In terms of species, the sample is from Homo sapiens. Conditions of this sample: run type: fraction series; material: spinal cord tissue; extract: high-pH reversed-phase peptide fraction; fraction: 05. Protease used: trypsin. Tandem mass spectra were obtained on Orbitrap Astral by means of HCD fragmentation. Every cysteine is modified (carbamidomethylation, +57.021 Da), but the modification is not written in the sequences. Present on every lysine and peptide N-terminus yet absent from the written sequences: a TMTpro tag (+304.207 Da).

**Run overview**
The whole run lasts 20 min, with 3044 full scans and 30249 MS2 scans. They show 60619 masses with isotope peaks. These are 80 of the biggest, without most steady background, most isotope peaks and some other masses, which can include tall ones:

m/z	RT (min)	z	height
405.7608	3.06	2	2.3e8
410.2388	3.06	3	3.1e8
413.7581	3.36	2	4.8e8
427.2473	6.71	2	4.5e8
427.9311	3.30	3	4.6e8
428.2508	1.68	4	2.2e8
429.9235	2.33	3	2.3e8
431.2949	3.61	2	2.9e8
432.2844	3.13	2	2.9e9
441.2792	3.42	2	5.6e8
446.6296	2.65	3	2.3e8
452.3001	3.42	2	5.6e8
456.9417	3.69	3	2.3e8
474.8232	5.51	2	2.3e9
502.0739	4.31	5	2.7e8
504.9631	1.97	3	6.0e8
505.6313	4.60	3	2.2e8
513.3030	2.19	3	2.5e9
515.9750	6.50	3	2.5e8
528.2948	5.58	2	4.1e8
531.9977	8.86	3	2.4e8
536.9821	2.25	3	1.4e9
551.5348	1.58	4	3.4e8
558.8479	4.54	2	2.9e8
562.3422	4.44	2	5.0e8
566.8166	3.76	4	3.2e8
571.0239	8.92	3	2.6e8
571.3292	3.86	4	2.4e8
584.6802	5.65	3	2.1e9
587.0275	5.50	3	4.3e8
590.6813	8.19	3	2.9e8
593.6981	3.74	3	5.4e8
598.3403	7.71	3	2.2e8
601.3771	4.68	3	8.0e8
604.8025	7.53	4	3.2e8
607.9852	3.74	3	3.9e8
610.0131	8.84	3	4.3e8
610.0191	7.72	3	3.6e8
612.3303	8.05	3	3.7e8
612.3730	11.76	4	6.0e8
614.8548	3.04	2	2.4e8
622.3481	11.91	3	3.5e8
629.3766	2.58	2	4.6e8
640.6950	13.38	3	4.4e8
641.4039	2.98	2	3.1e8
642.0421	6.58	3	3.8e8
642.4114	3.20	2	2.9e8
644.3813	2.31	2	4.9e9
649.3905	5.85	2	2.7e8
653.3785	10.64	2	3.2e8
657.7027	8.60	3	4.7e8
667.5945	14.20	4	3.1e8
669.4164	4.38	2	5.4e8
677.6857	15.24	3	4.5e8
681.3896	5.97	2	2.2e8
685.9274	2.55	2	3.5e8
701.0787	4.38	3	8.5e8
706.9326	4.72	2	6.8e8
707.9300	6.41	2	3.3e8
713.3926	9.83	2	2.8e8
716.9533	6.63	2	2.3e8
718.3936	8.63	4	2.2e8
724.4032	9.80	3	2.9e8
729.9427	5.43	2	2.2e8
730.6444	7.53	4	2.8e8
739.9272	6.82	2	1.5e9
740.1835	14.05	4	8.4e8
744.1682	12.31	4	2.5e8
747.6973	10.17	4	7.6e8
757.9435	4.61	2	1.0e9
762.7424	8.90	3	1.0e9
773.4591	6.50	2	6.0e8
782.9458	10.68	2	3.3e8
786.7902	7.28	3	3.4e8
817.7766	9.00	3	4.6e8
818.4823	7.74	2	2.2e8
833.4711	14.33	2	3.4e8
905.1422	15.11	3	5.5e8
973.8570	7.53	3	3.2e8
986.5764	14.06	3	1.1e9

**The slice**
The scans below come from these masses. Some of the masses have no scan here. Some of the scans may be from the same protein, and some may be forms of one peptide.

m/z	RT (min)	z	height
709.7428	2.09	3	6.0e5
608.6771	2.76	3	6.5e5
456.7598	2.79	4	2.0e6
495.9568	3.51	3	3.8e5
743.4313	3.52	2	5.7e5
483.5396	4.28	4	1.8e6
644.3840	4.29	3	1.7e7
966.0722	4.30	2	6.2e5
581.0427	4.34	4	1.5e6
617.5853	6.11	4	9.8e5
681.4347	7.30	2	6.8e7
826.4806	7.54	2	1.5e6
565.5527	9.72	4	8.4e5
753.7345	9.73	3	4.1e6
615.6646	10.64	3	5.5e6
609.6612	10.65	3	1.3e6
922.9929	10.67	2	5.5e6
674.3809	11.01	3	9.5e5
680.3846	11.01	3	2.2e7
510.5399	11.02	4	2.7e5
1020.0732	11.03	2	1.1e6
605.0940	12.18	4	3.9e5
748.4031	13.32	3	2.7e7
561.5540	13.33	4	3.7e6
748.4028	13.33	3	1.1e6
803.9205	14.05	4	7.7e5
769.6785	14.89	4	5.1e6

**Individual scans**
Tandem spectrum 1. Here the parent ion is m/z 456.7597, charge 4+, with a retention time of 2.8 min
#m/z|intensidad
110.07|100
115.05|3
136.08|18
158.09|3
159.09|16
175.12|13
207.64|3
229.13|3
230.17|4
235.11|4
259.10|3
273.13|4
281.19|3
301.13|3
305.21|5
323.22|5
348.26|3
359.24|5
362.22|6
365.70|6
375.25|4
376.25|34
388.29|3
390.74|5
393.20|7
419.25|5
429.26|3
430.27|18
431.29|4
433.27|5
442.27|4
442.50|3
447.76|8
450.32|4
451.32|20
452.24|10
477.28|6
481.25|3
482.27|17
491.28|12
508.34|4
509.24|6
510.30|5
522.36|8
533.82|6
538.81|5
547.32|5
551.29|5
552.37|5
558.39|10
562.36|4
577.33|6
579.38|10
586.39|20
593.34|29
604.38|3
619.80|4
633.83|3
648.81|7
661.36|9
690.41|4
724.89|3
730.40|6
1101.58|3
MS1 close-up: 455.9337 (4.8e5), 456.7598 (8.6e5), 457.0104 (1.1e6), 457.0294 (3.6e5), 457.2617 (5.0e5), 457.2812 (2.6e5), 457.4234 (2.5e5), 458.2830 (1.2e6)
Peaks accounted for:
175.12: y1 +R
359.24: y3 +LA
430.27: y4 +A
593.34: y5 +Y
730.40: y6 +H
365.70: y6++
1101.58: y11
551.29: y11++
724.89: y14++ +PLH
376.25: b1 +A
586.39: b3 +PL
362.22: b4++ +H
390.74: b5++ +G
419.25: b6++ +G
447.76: b7++ +G
491.28: b8++ +S
158.09: y1-NH3
229.13: y2-NH3
482.27: b8-H2O++
538.81: b9-H2O++
348.26: a1
558.39: a3
235.11: int YA
259.10: int GGGS
273.13: int HY-CO
301.13: int HY
110.07: H immonium
136.08: Y immonium
305.21: intact tag
Candidate peptides: {"APLHGGGSLHYALAR": "99%"}
From: Neurofilament heavy polypeptide (NEFH, P12036)

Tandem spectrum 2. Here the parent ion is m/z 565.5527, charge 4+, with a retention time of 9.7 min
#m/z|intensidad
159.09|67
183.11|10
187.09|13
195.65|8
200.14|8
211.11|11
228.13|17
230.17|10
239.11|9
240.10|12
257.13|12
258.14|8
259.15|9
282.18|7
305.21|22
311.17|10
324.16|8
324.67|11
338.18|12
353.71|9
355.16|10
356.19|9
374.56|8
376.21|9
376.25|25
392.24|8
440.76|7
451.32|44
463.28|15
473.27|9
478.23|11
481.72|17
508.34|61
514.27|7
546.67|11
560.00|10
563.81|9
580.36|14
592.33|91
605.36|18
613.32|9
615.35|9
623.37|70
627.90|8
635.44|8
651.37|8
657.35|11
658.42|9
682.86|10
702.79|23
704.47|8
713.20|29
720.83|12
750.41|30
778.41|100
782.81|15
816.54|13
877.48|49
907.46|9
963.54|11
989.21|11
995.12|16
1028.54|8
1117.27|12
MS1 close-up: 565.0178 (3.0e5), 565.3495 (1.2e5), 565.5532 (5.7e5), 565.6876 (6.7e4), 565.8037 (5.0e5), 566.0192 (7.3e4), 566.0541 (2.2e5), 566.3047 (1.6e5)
Peaks accounted for:
451.32: y1 +K
508.34: y2 +G
623.37: y3 +D
514.27: y7++
563.81: y8++ +V
376.25: b1 +A
463.28: b2 +S
592.33: b3 +E
778.41: b4 +W
877.48: b5 +V
605.36: y3-H2O
963.54: y7-CH4SO
682.86: y10-H2O++
750.41: a4
200.14: int VQ-CO
228.13: int VQ
257.13: int QQ
258.14: int SGL
356.19: int VQQ
159.09: W immonium
305.21: intact tag
Candidate peptides: {"ASEWVQQVSGLM(ox)DGK": "99%"}
From: Alanine--tRNA ligase, cytoplasmic (AARS1, P49588)

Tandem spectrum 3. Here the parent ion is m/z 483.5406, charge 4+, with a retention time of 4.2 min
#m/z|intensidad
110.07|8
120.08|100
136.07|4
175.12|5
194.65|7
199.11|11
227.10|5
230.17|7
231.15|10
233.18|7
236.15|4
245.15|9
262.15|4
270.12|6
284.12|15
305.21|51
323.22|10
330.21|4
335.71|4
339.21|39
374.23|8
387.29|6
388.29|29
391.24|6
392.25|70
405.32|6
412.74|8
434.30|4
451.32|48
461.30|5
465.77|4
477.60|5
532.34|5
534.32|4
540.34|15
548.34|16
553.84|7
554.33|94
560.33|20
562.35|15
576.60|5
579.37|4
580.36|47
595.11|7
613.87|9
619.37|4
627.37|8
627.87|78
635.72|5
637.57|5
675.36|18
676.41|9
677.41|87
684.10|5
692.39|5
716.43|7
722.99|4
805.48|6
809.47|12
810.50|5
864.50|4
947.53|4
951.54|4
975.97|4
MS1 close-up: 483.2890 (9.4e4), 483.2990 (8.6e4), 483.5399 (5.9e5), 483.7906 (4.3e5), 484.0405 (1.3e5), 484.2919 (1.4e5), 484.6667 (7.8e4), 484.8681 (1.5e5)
Peaks accounted for:
451.32: y1 +K
580.36: y2 +E
677.41: y3 +P
339.21: y3++
412.74: y4++ +F
392.25: b1 +S
560.33: b3 +PA
675.36: b4 +D
554.33: b5++ +K
627.87: b6++ +F
562.35: y2-H2O
330.21: y3-H2O++
461.30: a2
532.34: a3
199.11: int PE-CO
227.10: int PE
284.12: int PAD
548.34: int DK
619.37: int ADK
716.43: int PADK
120.08: F immonium
305.21: intact tag
Candidate peptides: {"SPADKFPEK": "99%"}
From: Neurofilament heavy polypeptide (NEFH, P12036)

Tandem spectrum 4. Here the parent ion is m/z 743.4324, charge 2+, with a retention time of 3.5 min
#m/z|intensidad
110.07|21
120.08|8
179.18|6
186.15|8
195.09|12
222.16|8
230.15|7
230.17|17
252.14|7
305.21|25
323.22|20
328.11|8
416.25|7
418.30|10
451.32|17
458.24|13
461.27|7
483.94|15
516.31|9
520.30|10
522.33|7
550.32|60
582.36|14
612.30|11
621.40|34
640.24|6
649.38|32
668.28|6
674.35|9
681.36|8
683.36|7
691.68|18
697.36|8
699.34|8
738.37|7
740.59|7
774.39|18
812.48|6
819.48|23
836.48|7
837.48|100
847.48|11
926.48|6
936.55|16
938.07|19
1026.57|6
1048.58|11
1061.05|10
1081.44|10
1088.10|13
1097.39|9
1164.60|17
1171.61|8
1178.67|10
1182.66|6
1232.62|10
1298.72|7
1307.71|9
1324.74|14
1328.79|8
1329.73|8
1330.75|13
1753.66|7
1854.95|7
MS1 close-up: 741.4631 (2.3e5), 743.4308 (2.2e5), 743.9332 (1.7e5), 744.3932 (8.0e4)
Peaks accounted for:
451.32: y1 +K
582.36: y2 +M
837.48: y5 +PTG
936.55: y6 +V
550.32: b3 +TGS
649.38: b4 +V
847.48: b6 +PT
819.48: y5-H2O
522.33: a3
305.21: intact tag
Candidate peptides: {"TGSVPTGMK": "98%"}
From: 4-trimethylaminobutyraldehyde dehydrogenase (ALDH9A1, P49189)

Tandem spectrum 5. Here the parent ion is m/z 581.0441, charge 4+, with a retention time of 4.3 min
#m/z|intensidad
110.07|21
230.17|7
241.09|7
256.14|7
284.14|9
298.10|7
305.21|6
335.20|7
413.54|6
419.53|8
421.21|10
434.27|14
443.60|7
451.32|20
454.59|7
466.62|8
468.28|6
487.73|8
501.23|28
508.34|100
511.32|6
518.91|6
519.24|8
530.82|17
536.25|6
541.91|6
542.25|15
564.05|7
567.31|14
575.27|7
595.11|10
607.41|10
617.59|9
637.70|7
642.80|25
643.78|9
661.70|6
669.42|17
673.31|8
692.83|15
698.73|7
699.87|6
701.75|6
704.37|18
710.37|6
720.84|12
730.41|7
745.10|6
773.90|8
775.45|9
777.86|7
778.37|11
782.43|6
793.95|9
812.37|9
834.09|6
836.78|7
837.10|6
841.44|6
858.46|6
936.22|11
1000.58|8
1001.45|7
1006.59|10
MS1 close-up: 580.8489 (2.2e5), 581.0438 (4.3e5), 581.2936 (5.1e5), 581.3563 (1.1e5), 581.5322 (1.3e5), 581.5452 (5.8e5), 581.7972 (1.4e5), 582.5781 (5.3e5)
Peaks accounted for:
451.32: y1 +K
508.34: y2 +G
607.41: y3 +V
567.31: b2 +FD
704.37: b3 +H
841.44: b4 +H
421.21: b4++
1001.45: b5 +C
501.23: b5++
642.80: b7++ +PW
720.84: b9++ +VG
777.86: b10++ +N
518.91: b10+++
256.14: int PW-CO
284.14: int PW
298.10: int HC
110.07: H immonium
305.21: intact tag
519.24: b10+++ isotope
778.37: b10++ isotope
Candidate peptides: {"FDHHCPWVGNCVGK": "99%"}
From: Palmitoyltransferase ZDHHC9 (ZDHHC9, Q9Y397) (or a close relative)

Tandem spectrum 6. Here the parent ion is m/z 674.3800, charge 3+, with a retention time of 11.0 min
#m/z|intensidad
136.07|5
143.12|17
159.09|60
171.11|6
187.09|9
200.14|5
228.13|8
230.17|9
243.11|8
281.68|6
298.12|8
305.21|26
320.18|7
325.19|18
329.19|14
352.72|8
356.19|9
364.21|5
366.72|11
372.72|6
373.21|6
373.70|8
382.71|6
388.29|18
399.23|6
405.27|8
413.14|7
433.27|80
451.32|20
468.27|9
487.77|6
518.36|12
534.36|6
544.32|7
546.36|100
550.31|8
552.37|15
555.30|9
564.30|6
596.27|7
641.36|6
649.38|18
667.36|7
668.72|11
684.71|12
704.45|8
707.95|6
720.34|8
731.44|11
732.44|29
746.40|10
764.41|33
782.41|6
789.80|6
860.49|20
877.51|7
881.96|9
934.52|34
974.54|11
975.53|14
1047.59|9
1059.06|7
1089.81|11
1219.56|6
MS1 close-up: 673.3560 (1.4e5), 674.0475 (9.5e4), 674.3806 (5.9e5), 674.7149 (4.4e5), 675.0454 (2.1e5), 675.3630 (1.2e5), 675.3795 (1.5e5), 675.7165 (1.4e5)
Peaks accounted for:
451.32: y1 +K
552.37: y2 +T
649.38: y3 +D(-h2o)
325.19: y3++
764.41: y4 +D
382.71: y4++
934.52: y6 +GL
1047.59: y7 +L
433.27: b1 +Q
546.36: b2 +I
732.44: b3 +W
860.49: b4 +Q
974.54: b5 +N
534.36: y2-H2O
746.40: y4-H2O
373.70: y4-H2O++
405.27: a1
518.36: a2
704.45: a3
143.12: int LG-CO
171.11: int LG
200.14: int NL-CO
228.13: int NL
243.11: int QN
159.09: W immonium
305.21: intact tag
Candidate peptides: {"QIWQNLGLDD(-h2o)TK": "80%"}
From: Alanine--tRNA ligase, cytoplasmic (AARS1, P49588), if the peptide is right

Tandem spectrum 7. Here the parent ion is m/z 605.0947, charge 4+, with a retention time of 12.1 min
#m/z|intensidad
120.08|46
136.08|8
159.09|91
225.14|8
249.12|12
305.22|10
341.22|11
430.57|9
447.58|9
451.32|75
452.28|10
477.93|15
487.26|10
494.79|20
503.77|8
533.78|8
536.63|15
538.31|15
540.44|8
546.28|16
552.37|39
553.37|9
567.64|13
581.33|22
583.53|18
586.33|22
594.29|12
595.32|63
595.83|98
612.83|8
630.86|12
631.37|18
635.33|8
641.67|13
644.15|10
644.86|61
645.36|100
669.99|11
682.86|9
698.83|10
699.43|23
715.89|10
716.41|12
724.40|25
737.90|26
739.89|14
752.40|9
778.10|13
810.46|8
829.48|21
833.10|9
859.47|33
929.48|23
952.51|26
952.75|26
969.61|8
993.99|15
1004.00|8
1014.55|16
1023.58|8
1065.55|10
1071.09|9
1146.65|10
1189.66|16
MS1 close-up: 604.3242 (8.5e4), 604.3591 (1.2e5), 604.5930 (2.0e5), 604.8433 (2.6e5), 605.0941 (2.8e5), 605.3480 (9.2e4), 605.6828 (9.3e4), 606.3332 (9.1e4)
Peaks accounted for:
451.32: y1 +K
552.37: y2 +T
699.43: y3 +F
494.79: b6++
538.31: b7++ +S
1189.66: b8 +N
595.32: b8++
644.86: b9++ +V
737.90: b10++ +W
341.22: y3-H2O++
810.46: y4-H2O
586.33: b8-H2O++
120.08: F immonium
159.09: W immonium
595.83: b8++ isotope
645.36: b9++ isotope
Candidate peptides: {"RIEGLDSNVWIEFTK selected as M+2": "99%"}
From: Kynurenine--oxoglutarate transaminase 3 (KYAT3, Q6YP21)

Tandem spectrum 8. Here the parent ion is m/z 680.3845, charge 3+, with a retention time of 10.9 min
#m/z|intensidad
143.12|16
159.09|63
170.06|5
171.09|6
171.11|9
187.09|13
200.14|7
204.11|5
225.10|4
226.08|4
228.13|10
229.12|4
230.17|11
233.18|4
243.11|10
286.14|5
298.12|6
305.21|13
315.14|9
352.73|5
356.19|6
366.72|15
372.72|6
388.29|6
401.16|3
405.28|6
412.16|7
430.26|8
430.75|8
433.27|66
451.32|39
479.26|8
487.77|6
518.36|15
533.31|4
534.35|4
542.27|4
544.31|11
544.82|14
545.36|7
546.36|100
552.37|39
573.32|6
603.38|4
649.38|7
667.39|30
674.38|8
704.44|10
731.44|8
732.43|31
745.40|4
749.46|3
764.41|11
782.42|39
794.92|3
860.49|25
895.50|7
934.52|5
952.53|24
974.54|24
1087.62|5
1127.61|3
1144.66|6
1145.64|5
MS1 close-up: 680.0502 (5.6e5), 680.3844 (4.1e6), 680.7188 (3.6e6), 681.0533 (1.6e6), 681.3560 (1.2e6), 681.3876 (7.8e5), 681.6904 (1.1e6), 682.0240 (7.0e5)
Peaks accounted for:
451.32: y1 +K
552.37: y2 +T
667.39: y3 +D
782.42: y4 +D
895.50: y5 +L
952.53: y6 +G
533.31: y7++ +L
433.27: b1 +Q
546.36: b2 +I
732.43: b3 +W
860.49: b4 +Q
974.54: b5 +N
1087.62: b6 +L
1144.66: b7 +G
534.35: y2-H2O
649.38: y3-H2O
764.41: y4-H2O
934.52: y6-H2O
1127.61: b7-NH3
405.28: a1
518.36: a2
704.44: a3
674.38: parent-H2O+++
143.12: int LG-CO
171.11: int LG
200.14: int NL-CO
228.13: int NL
229.12: int LD
243.11: int QN
286.14: int GLD
315.14: int WQ
356.19: int QNL
401.16: int GLDD
542.27: int IWQN
159.09: W immonium
305.21: intact tag
Candidate peptides: {"QIWQNLGLDDTK": "99%"}
From: Alanine--tRNA ligase, cytoplasmic (AARS1, P49588)

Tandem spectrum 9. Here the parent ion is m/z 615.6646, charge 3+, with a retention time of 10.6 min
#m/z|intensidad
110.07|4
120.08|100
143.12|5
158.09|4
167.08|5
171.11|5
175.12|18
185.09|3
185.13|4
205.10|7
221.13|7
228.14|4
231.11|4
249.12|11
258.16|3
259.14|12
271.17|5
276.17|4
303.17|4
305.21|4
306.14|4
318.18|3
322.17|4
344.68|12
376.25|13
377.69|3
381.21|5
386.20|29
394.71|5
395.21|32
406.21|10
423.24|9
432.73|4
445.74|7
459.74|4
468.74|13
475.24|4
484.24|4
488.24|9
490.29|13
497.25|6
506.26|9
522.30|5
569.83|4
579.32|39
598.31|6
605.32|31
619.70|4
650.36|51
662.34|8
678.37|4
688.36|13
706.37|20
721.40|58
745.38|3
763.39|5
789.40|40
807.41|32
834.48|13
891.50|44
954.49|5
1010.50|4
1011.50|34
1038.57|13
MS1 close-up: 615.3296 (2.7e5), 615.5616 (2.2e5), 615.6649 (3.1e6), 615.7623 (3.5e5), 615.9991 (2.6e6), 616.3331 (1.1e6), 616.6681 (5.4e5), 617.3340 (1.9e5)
Peaks accounted for:
175.12: y1 +R
276.17: y2 +T
423.24: y3 +F
522.30: y4 +V
579.32: y5 +G
650.36: y6 +A
721.40: y7 +A
834.48: y8 +L
891.50: y9 +G
1038.57: y10 +F
376.25: b1 +A
490.29: b2 +N
605.32: b3 +D
706.37: b4 +T
807.41: b5 +T
954.49: b6 +F
1011.50: b7 +G
158.09: y1-NH3
258.16: y2-H2O
259.14: y2-NH3
406.21: y3-NH3
688.36: b4-H2O
789.40: b5-H2O
678.37: a4
143.12: int GL-CO
171.11: int GL
185.13: int LA
205.10: int FG
221.13: int TF-CO
228.14: int AGV
231.11: int TF-H2O
249.12: int TF
306.14: int TFG
318.18: int FGL
120.08: F immonium
305.21: intact tag
Candidate peptides: {"ANDTTFGLAAGVFTR": "99%"}
From: 4-trimethylaminobutyraldehyde dehydrogenase (ALDH9A1, P49189)

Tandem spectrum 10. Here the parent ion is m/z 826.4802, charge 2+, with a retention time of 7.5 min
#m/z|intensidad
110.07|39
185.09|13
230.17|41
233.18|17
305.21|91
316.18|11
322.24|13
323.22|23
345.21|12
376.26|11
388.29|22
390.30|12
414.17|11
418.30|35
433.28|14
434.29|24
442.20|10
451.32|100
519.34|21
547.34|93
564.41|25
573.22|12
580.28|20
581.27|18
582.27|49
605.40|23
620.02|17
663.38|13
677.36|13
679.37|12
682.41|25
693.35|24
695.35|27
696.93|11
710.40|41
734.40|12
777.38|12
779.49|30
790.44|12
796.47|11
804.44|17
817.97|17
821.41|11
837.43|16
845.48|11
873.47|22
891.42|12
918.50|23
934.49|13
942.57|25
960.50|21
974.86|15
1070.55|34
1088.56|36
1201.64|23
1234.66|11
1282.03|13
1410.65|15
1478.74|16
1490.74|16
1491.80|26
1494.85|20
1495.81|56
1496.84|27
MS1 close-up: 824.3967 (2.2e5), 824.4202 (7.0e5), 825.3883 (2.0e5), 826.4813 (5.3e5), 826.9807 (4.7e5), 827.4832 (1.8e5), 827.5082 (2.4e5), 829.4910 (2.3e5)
Peaks accounted for:
451.32: y1 +K
564.41: y2 +L
779.49: y4 +SQ
1234.66: y7 +EYY
418.30: b1 +I
547.34: b2 +E
710.40: b3 +Y
873.47: b4 +Y
960.50: b5 +S
1088.56: b6 +Q
1201.64: b7 +L
1070.55: b6-H2O
390.30: a1
519.34: a2
682.41: a3
845.48: a4
817.97: parent-NH3++
414.17: int YYS
305.21: intact tag
Candidate peptides: {"IEYYSQLK": "99%"}
From: 4-trimethylaminobutyraldehyde dehydrogenase (ALDH9A1, P49189)

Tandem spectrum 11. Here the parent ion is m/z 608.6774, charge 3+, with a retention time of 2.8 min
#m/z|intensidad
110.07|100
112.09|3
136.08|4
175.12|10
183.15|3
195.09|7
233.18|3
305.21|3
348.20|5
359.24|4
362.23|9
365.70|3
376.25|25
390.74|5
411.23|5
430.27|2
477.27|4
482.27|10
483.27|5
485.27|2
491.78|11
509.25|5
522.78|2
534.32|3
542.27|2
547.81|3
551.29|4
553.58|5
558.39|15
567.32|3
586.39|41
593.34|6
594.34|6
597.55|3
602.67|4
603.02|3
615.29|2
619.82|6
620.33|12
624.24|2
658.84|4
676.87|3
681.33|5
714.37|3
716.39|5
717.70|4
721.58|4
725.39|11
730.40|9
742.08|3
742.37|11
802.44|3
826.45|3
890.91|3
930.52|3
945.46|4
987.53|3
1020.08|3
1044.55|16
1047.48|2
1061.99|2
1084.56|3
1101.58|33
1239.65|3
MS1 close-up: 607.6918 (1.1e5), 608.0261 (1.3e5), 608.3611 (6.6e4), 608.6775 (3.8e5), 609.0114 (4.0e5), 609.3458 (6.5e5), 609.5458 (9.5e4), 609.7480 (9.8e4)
Same neutral mass as scan 1, in a different charge state and at about the same time. Shared peaks include that scan's y1, y3, y4, y5, y6, y6++, y11 and y11++.
Peaks accounted for:
175.12: y1 +R
359.24: y3 +LA
430.27: y4 +A
593.34: y5 +Y
730.40: y6 +H
365.70: y6++
930.52: y8 +SL
987.53: y9 +G
1044.55: y10 +G
522.78: y10++
1101.58: y11 +G
551.29: y11++
619.82: y12++ +H
376.25: b1 +A
586.39: b3 +PL
362.23: b4++ +H
390.74: b5++ +G
547.81: b9++
826.45: y7-NH3
485.27: y9-H2O++
1084.56: y11-NH3
716.39: y14-NH3++
482.27: b8-H2O++
558.39: a3
602.67: parent-H2O+++
195.09: int HG
348.20: int PLH
110.07: H immonium
112.09: R-NH3 immonium
136.08: Y immonium
305.21: intact tag
Candidate peptides: {"APLHGGGSLHYALAR": "99%"}
From: Neurofilament heavy polypeptide (NEFH, P12036)

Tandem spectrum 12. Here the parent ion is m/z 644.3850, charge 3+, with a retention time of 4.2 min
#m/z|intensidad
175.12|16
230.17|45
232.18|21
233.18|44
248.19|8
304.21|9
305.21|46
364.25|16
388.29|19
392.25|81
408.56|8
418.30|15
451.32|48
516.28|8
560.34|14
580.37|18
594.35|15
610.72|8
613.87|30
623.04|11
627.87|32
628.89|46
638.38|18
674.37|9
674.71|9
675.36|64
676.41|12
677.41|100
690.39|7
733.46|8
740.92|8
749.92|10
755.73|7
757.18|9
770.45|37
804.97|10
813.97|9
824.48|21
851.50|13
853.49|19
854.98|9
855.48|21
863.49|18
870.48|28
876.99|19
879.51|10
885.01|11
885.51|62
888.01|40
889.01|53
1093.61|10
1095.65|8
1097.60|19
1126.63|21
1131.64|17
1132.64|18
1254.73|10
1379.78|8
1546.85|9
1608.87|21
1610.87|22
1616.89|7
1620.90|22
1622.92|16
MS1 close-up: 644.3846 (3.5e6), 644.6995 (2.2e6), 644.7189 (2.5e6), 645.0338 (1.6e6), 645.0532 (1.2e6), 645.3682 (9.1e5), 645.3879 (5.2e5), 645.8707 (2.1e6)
Same neutral mass as scan 3, in a different charge state and at about the same time. The peaks in common include that scan's b1, b3, b4, b6++, y1, y2 and y3.
Peaks accounted for:
451.32: y1 +K
580.37: y2 +E
677.41: y3 +P
824.48: y4 +F
628.89: y5++ +K
770.45: y8++ +PAD
392.25: b1 +S
560.34: b3 +PA
675.36: b4 +D
1254.73: b6 +KF
627.87: b6++
676.41: b7++ +P
740.92: b8++ +E
364.25: a1
638.38: parent-H2O+++
863.49: int PADKF
305.21: intact tag
Candidate peptides: {"SPADKFPEK": "99%"}
From: Neurofilament heavy polypeptide (NEFH, P12036)

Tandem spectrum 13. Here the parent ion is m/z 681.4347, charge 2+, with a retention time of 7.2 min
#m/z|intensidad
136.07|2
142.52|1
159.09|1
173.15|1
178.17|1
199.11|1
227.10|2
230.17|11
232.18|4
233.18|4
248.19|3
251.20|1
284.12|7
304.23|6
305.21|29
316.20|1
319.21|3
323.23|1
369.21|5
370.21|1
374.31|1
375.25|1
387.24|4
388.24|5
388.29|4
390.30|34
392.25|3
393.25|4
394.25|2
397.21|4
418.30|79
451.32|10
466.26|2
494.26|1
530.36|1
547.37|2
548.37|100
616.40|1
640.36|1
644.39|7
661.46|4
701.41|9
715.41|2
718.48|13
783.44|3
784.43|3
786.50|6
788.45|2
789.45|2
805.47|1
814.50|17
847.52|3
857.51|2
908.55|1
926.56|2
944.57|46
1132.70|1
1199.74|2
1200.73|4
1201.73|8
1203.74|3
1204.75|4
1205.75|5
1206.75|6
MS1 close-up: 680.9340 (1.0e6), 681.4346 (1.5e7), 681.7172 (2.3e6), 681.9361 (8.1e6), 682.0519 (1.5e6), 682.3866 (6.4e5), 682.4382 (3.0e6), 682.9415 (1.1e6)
Peaks accounted for:
451.32: y1 +K
548.37: y2 +P
661.46: y3 +L
718.48: y4 +G
847.52: y5 +E
944.57: y6 +P
418.30: b1 +L
644.39: b3 +PE
701.41: b4 +G
814.50: b5 +L
530.36: y2-H2O
926.56: y6-H2O
390.30: a1
616.40: a3
786.50: a5
199.11: int PE-CO
227.10: int PE
284.12: int PEG
397.21: int PEGL
494.26: int PEGLP
305.21: intact tag
Candidate peptides: {"LPEGLPK": "99%"}
From: Neurofilament heavy polypeptide (NEFH, P12036)

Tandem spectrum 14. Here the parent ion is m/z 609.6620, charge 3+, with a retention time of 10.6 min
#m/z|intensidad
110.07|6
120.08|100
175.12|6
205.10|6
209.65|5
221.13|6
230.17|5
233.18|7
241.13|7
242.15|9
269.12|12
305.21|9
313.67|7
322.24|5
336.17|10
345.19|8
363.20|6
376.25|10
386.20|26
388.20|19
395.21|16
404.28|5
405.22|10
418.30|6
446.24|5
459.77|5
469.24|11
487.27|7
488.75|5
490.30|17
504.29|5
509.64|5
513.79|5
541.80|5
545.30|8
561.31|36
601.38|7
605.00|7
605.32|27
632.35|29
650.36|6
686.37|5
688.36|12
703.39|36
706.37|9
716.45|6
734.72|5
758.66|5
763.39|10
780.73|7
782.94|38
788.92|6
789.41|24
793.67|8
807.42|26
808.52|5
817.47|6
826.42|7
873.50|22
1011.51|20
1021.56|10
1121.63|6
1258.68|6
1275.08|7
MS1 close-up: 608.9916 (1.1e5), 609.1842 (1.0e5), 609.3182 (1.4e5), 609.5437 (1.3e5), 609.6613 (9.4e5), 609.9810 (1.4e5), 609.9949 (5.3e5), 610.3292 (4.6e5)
Compared with scan 9, this peptide measures about 18.01 Da lighter. Recurring here: scan 9's b1, b2, b3, b4, b5, b7 and y1. Shifted by that mass: that scan's y3 to 405.22, y4 to 504.29, y5 to 561.31, y6 to 632.35, y7 to 703.39.
Peaks accounted for:
175.12: y1 +R
405.22: y3 +FT(-h2o)
504.29: y4 +V
561.31: y5 +G
632.35: y6 +A
703.39: y7 +A
873.50: y9 +GL
376.25: b1 +A
490.30: b2 +N
605.32: b3 +D
706.37: b4 +T
807.42: b5 +T
1011.51: b7 +FG
388.20: y3-NH3
487.27: y4-NH3
686.37: y7-NH3
688.36: b4-H2O
789.41: b5-H2O
205.10: int FG
242.15: int GLA
120.08: F immonium
305.21: intact tag
Candidate peptides: {"ANDTTFGLAAGVFT(-h2o)R": "90%"}
From: 4-trimethylaminobutyraldehyde dehydrogenase (ALDH9A1, P49189)

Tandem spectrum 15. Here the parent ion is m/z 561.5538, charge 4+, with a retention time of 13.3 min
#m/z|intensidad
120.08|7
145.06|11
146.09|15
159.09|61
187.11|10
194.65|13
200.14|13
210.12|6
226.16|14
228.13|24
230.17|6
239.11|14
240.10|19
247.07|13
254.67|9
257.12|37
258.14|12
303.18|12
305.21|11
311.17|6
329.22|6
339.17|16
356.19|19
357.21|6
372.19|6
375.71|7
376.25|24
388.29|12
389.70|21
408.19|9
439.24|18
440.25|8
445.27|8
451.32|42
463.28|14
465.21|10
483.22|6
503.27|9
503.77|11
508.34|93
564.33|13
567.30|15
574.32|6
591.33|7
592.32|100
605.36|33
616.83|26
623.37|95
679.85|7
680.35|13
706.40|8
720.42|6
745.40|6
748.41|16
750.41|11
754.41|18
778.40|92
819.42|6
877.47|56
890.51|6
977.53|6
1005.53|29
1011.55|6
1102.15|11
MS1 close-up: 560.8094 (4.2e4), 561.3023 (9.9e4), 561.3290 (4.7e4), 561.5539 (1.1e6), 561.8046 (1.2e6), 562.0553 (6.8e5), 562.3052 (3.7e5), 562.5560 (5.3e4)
Relative to scan 2, this peptide measures about 16.00 Da lighter. Recurring here: that scan's b1, b2, b3, b4, b5, y1, y2 and y3.
Peaks accounted for:
451.32: y1 +K
226.16: y1++
508.34: y2 +G
254.67: y2++
623.37: y3 +D
754.41: y4 +M
1011.55: y7 +SGL
376.25: b1 +A
463.28: b2 +S
592.32: b3 +E
778.40: b4 +W
877.47: b5 +V
1005.53: b6 +Q
605.36: y3-H2O
303.18: y3-H2O++
445.27: b2-H2O
574.32: b3-H2O
564.33: a3
750.41: a4
977.53: a6
145.06: int SG
187.11: int VS
200.14: int VQ-CO
228.13: int VQ
247.07: int MD
257.12: int QQ
258.14: int SGL
356.19: int VQQ
357.21: int VSGL
372.19: int QVSG
159.09: W immonium
305.21: intact tag
Candidate peptides: {"ASEWVQQVSGLMDGK": "99%"}
From: Alanine--tRNA ligase, cytoplasmic (AARS1, P49588)

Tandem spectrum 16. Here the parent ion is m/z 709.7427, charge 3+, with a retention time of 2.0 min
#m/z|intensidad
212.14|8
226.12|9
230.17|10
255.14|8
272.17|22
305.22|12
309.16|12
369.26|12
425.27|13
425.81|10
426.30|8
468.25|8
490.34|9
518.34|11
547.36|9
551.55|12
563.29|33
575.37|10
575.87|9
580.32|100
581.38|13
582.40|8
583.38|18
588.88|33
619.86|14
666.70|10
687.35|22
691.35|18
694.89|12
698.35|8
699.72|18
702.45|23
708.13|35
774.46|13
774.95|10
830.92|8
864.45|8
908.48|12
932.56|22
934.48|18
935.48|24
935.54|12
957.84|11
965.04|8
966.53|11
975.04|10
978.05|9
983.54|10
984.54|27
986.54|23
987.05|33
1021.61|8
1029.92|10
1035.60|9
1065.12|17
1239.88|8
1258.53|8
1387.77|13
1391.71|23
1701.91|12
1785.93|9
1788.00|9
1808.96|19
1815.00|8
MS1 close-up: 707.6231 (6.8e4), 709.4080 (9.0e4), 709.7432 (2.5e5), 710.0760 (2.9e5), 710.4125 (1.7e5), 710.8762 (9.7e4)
Peaks accounted for:
272.17: y2 +PR
580.32: y5 +PPN
934.48: y8 +PQE
369.26: b1++ +K
425.81: b2++ +L
518.34: b4++ +QG
774.46: b9++
255.14: y2-NH3
563.29: y5-NH3
691.35: y6-H2O
687.35: y13-NH3++
588.88: b6-NH3++
309.16: int PPN
305.22: intact tag
Candidate peptides: {"KLQGGTPQEPPNPR": "90%"}
From: Kinesin light chain 2 (KLC2, Q9H0B6)

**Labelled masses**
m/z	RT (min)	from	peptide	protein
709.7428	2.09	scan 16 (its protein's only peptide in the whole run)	KLQGGTPQEPPNPR	KLC2 (rests on one peptide)
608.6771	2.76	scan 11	APLHGGGSLHYALAR	NEFH
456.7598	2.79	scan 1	APLHGGGSLHYALAR	NEFH
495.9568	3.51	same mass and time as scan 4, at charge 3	TGSVPTGMK	ALDH9A1
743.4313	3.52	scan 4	TGSVPTGMK	ALDH9A1
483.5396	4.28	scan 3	SPADKFPEK	NEFH
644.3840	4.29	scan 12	SPADKFPEK	NEFH
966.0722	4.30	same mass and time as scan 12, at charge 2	SPADKFPEK	NEFH
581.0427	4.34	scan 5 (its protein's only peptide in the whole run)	FDHHCPWVGNCVGK	ZDHHC9 (or a close relative) (rests on one peptide)
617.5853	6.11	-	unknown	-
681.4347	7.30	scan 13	LPEGLPK	NEFH
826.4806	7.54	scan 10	IEYYSQLK	ALDH9A1
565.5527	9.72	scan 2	ASEWVQQVSGLM(ox)DGK	AARS1
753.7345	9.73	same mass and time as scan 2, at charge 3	ASEWVQQVSGLM(ox)DGK	AARS1
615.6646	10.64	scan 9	ANDTTFGLAAGVFTR	ALDH9A1
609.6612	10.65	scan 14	ANDTTFGLAAGVFT(-h2o)R	ALDH9A1
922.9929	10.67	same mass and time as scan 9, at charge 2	ANDTTFGLAAGVFTR	ALDH9A1
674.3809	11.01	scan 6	QIWQNLGLDD(-h2o)TK (uncertain)	AARS1, if the peptide is right
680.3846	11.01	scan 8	QIWQNLGLDDTK	AARS1
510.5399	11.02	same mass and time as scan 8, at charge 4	QIWQNLGLDDTK	AARS1
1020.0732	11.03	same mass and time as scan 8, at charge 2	QIWQNLGLDDTK	AARS1
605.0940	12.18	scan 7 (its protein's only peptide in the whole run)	RIEGLDSNVWIEFTK selected as M+2	KYAT3 (rests on one peptide)
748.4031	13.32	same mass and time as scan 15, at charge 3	ASEWVQQVSGLMDGK	AARS1
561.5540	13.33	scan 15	ASEWVQQVSGLMDGK	AARS1
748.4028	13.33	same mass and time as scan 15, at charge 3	ASEWVQQVSGLMDGK	AARS1
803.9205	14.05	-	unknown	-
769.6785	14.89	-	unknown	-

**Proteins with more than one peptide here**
- Scans 1, 3, 11, 12 and 13: 3 peptides of Neurofilament heavy polypeptide (NEFH, P12036). These scans cover residues 16-30, 422-428 and 776-784 of its 1020 residues.
- Scans 2, 8 and 15: 2 peptides of Alanine--tRNA ligase, cytoplasmic (AARS1, P49588). These scans cover residues 154-165 and 916-930 of its 968 residues. Scan 6 may belong here too.
- Scans 4, 9, 10 and 14: 3 peptides of 4-trimethylaminobutyraldehyde dehydrogenase (ALDH9A1, P49189). These scans cover residues 231-239, 412-426 and 474-481 of its 494 residues.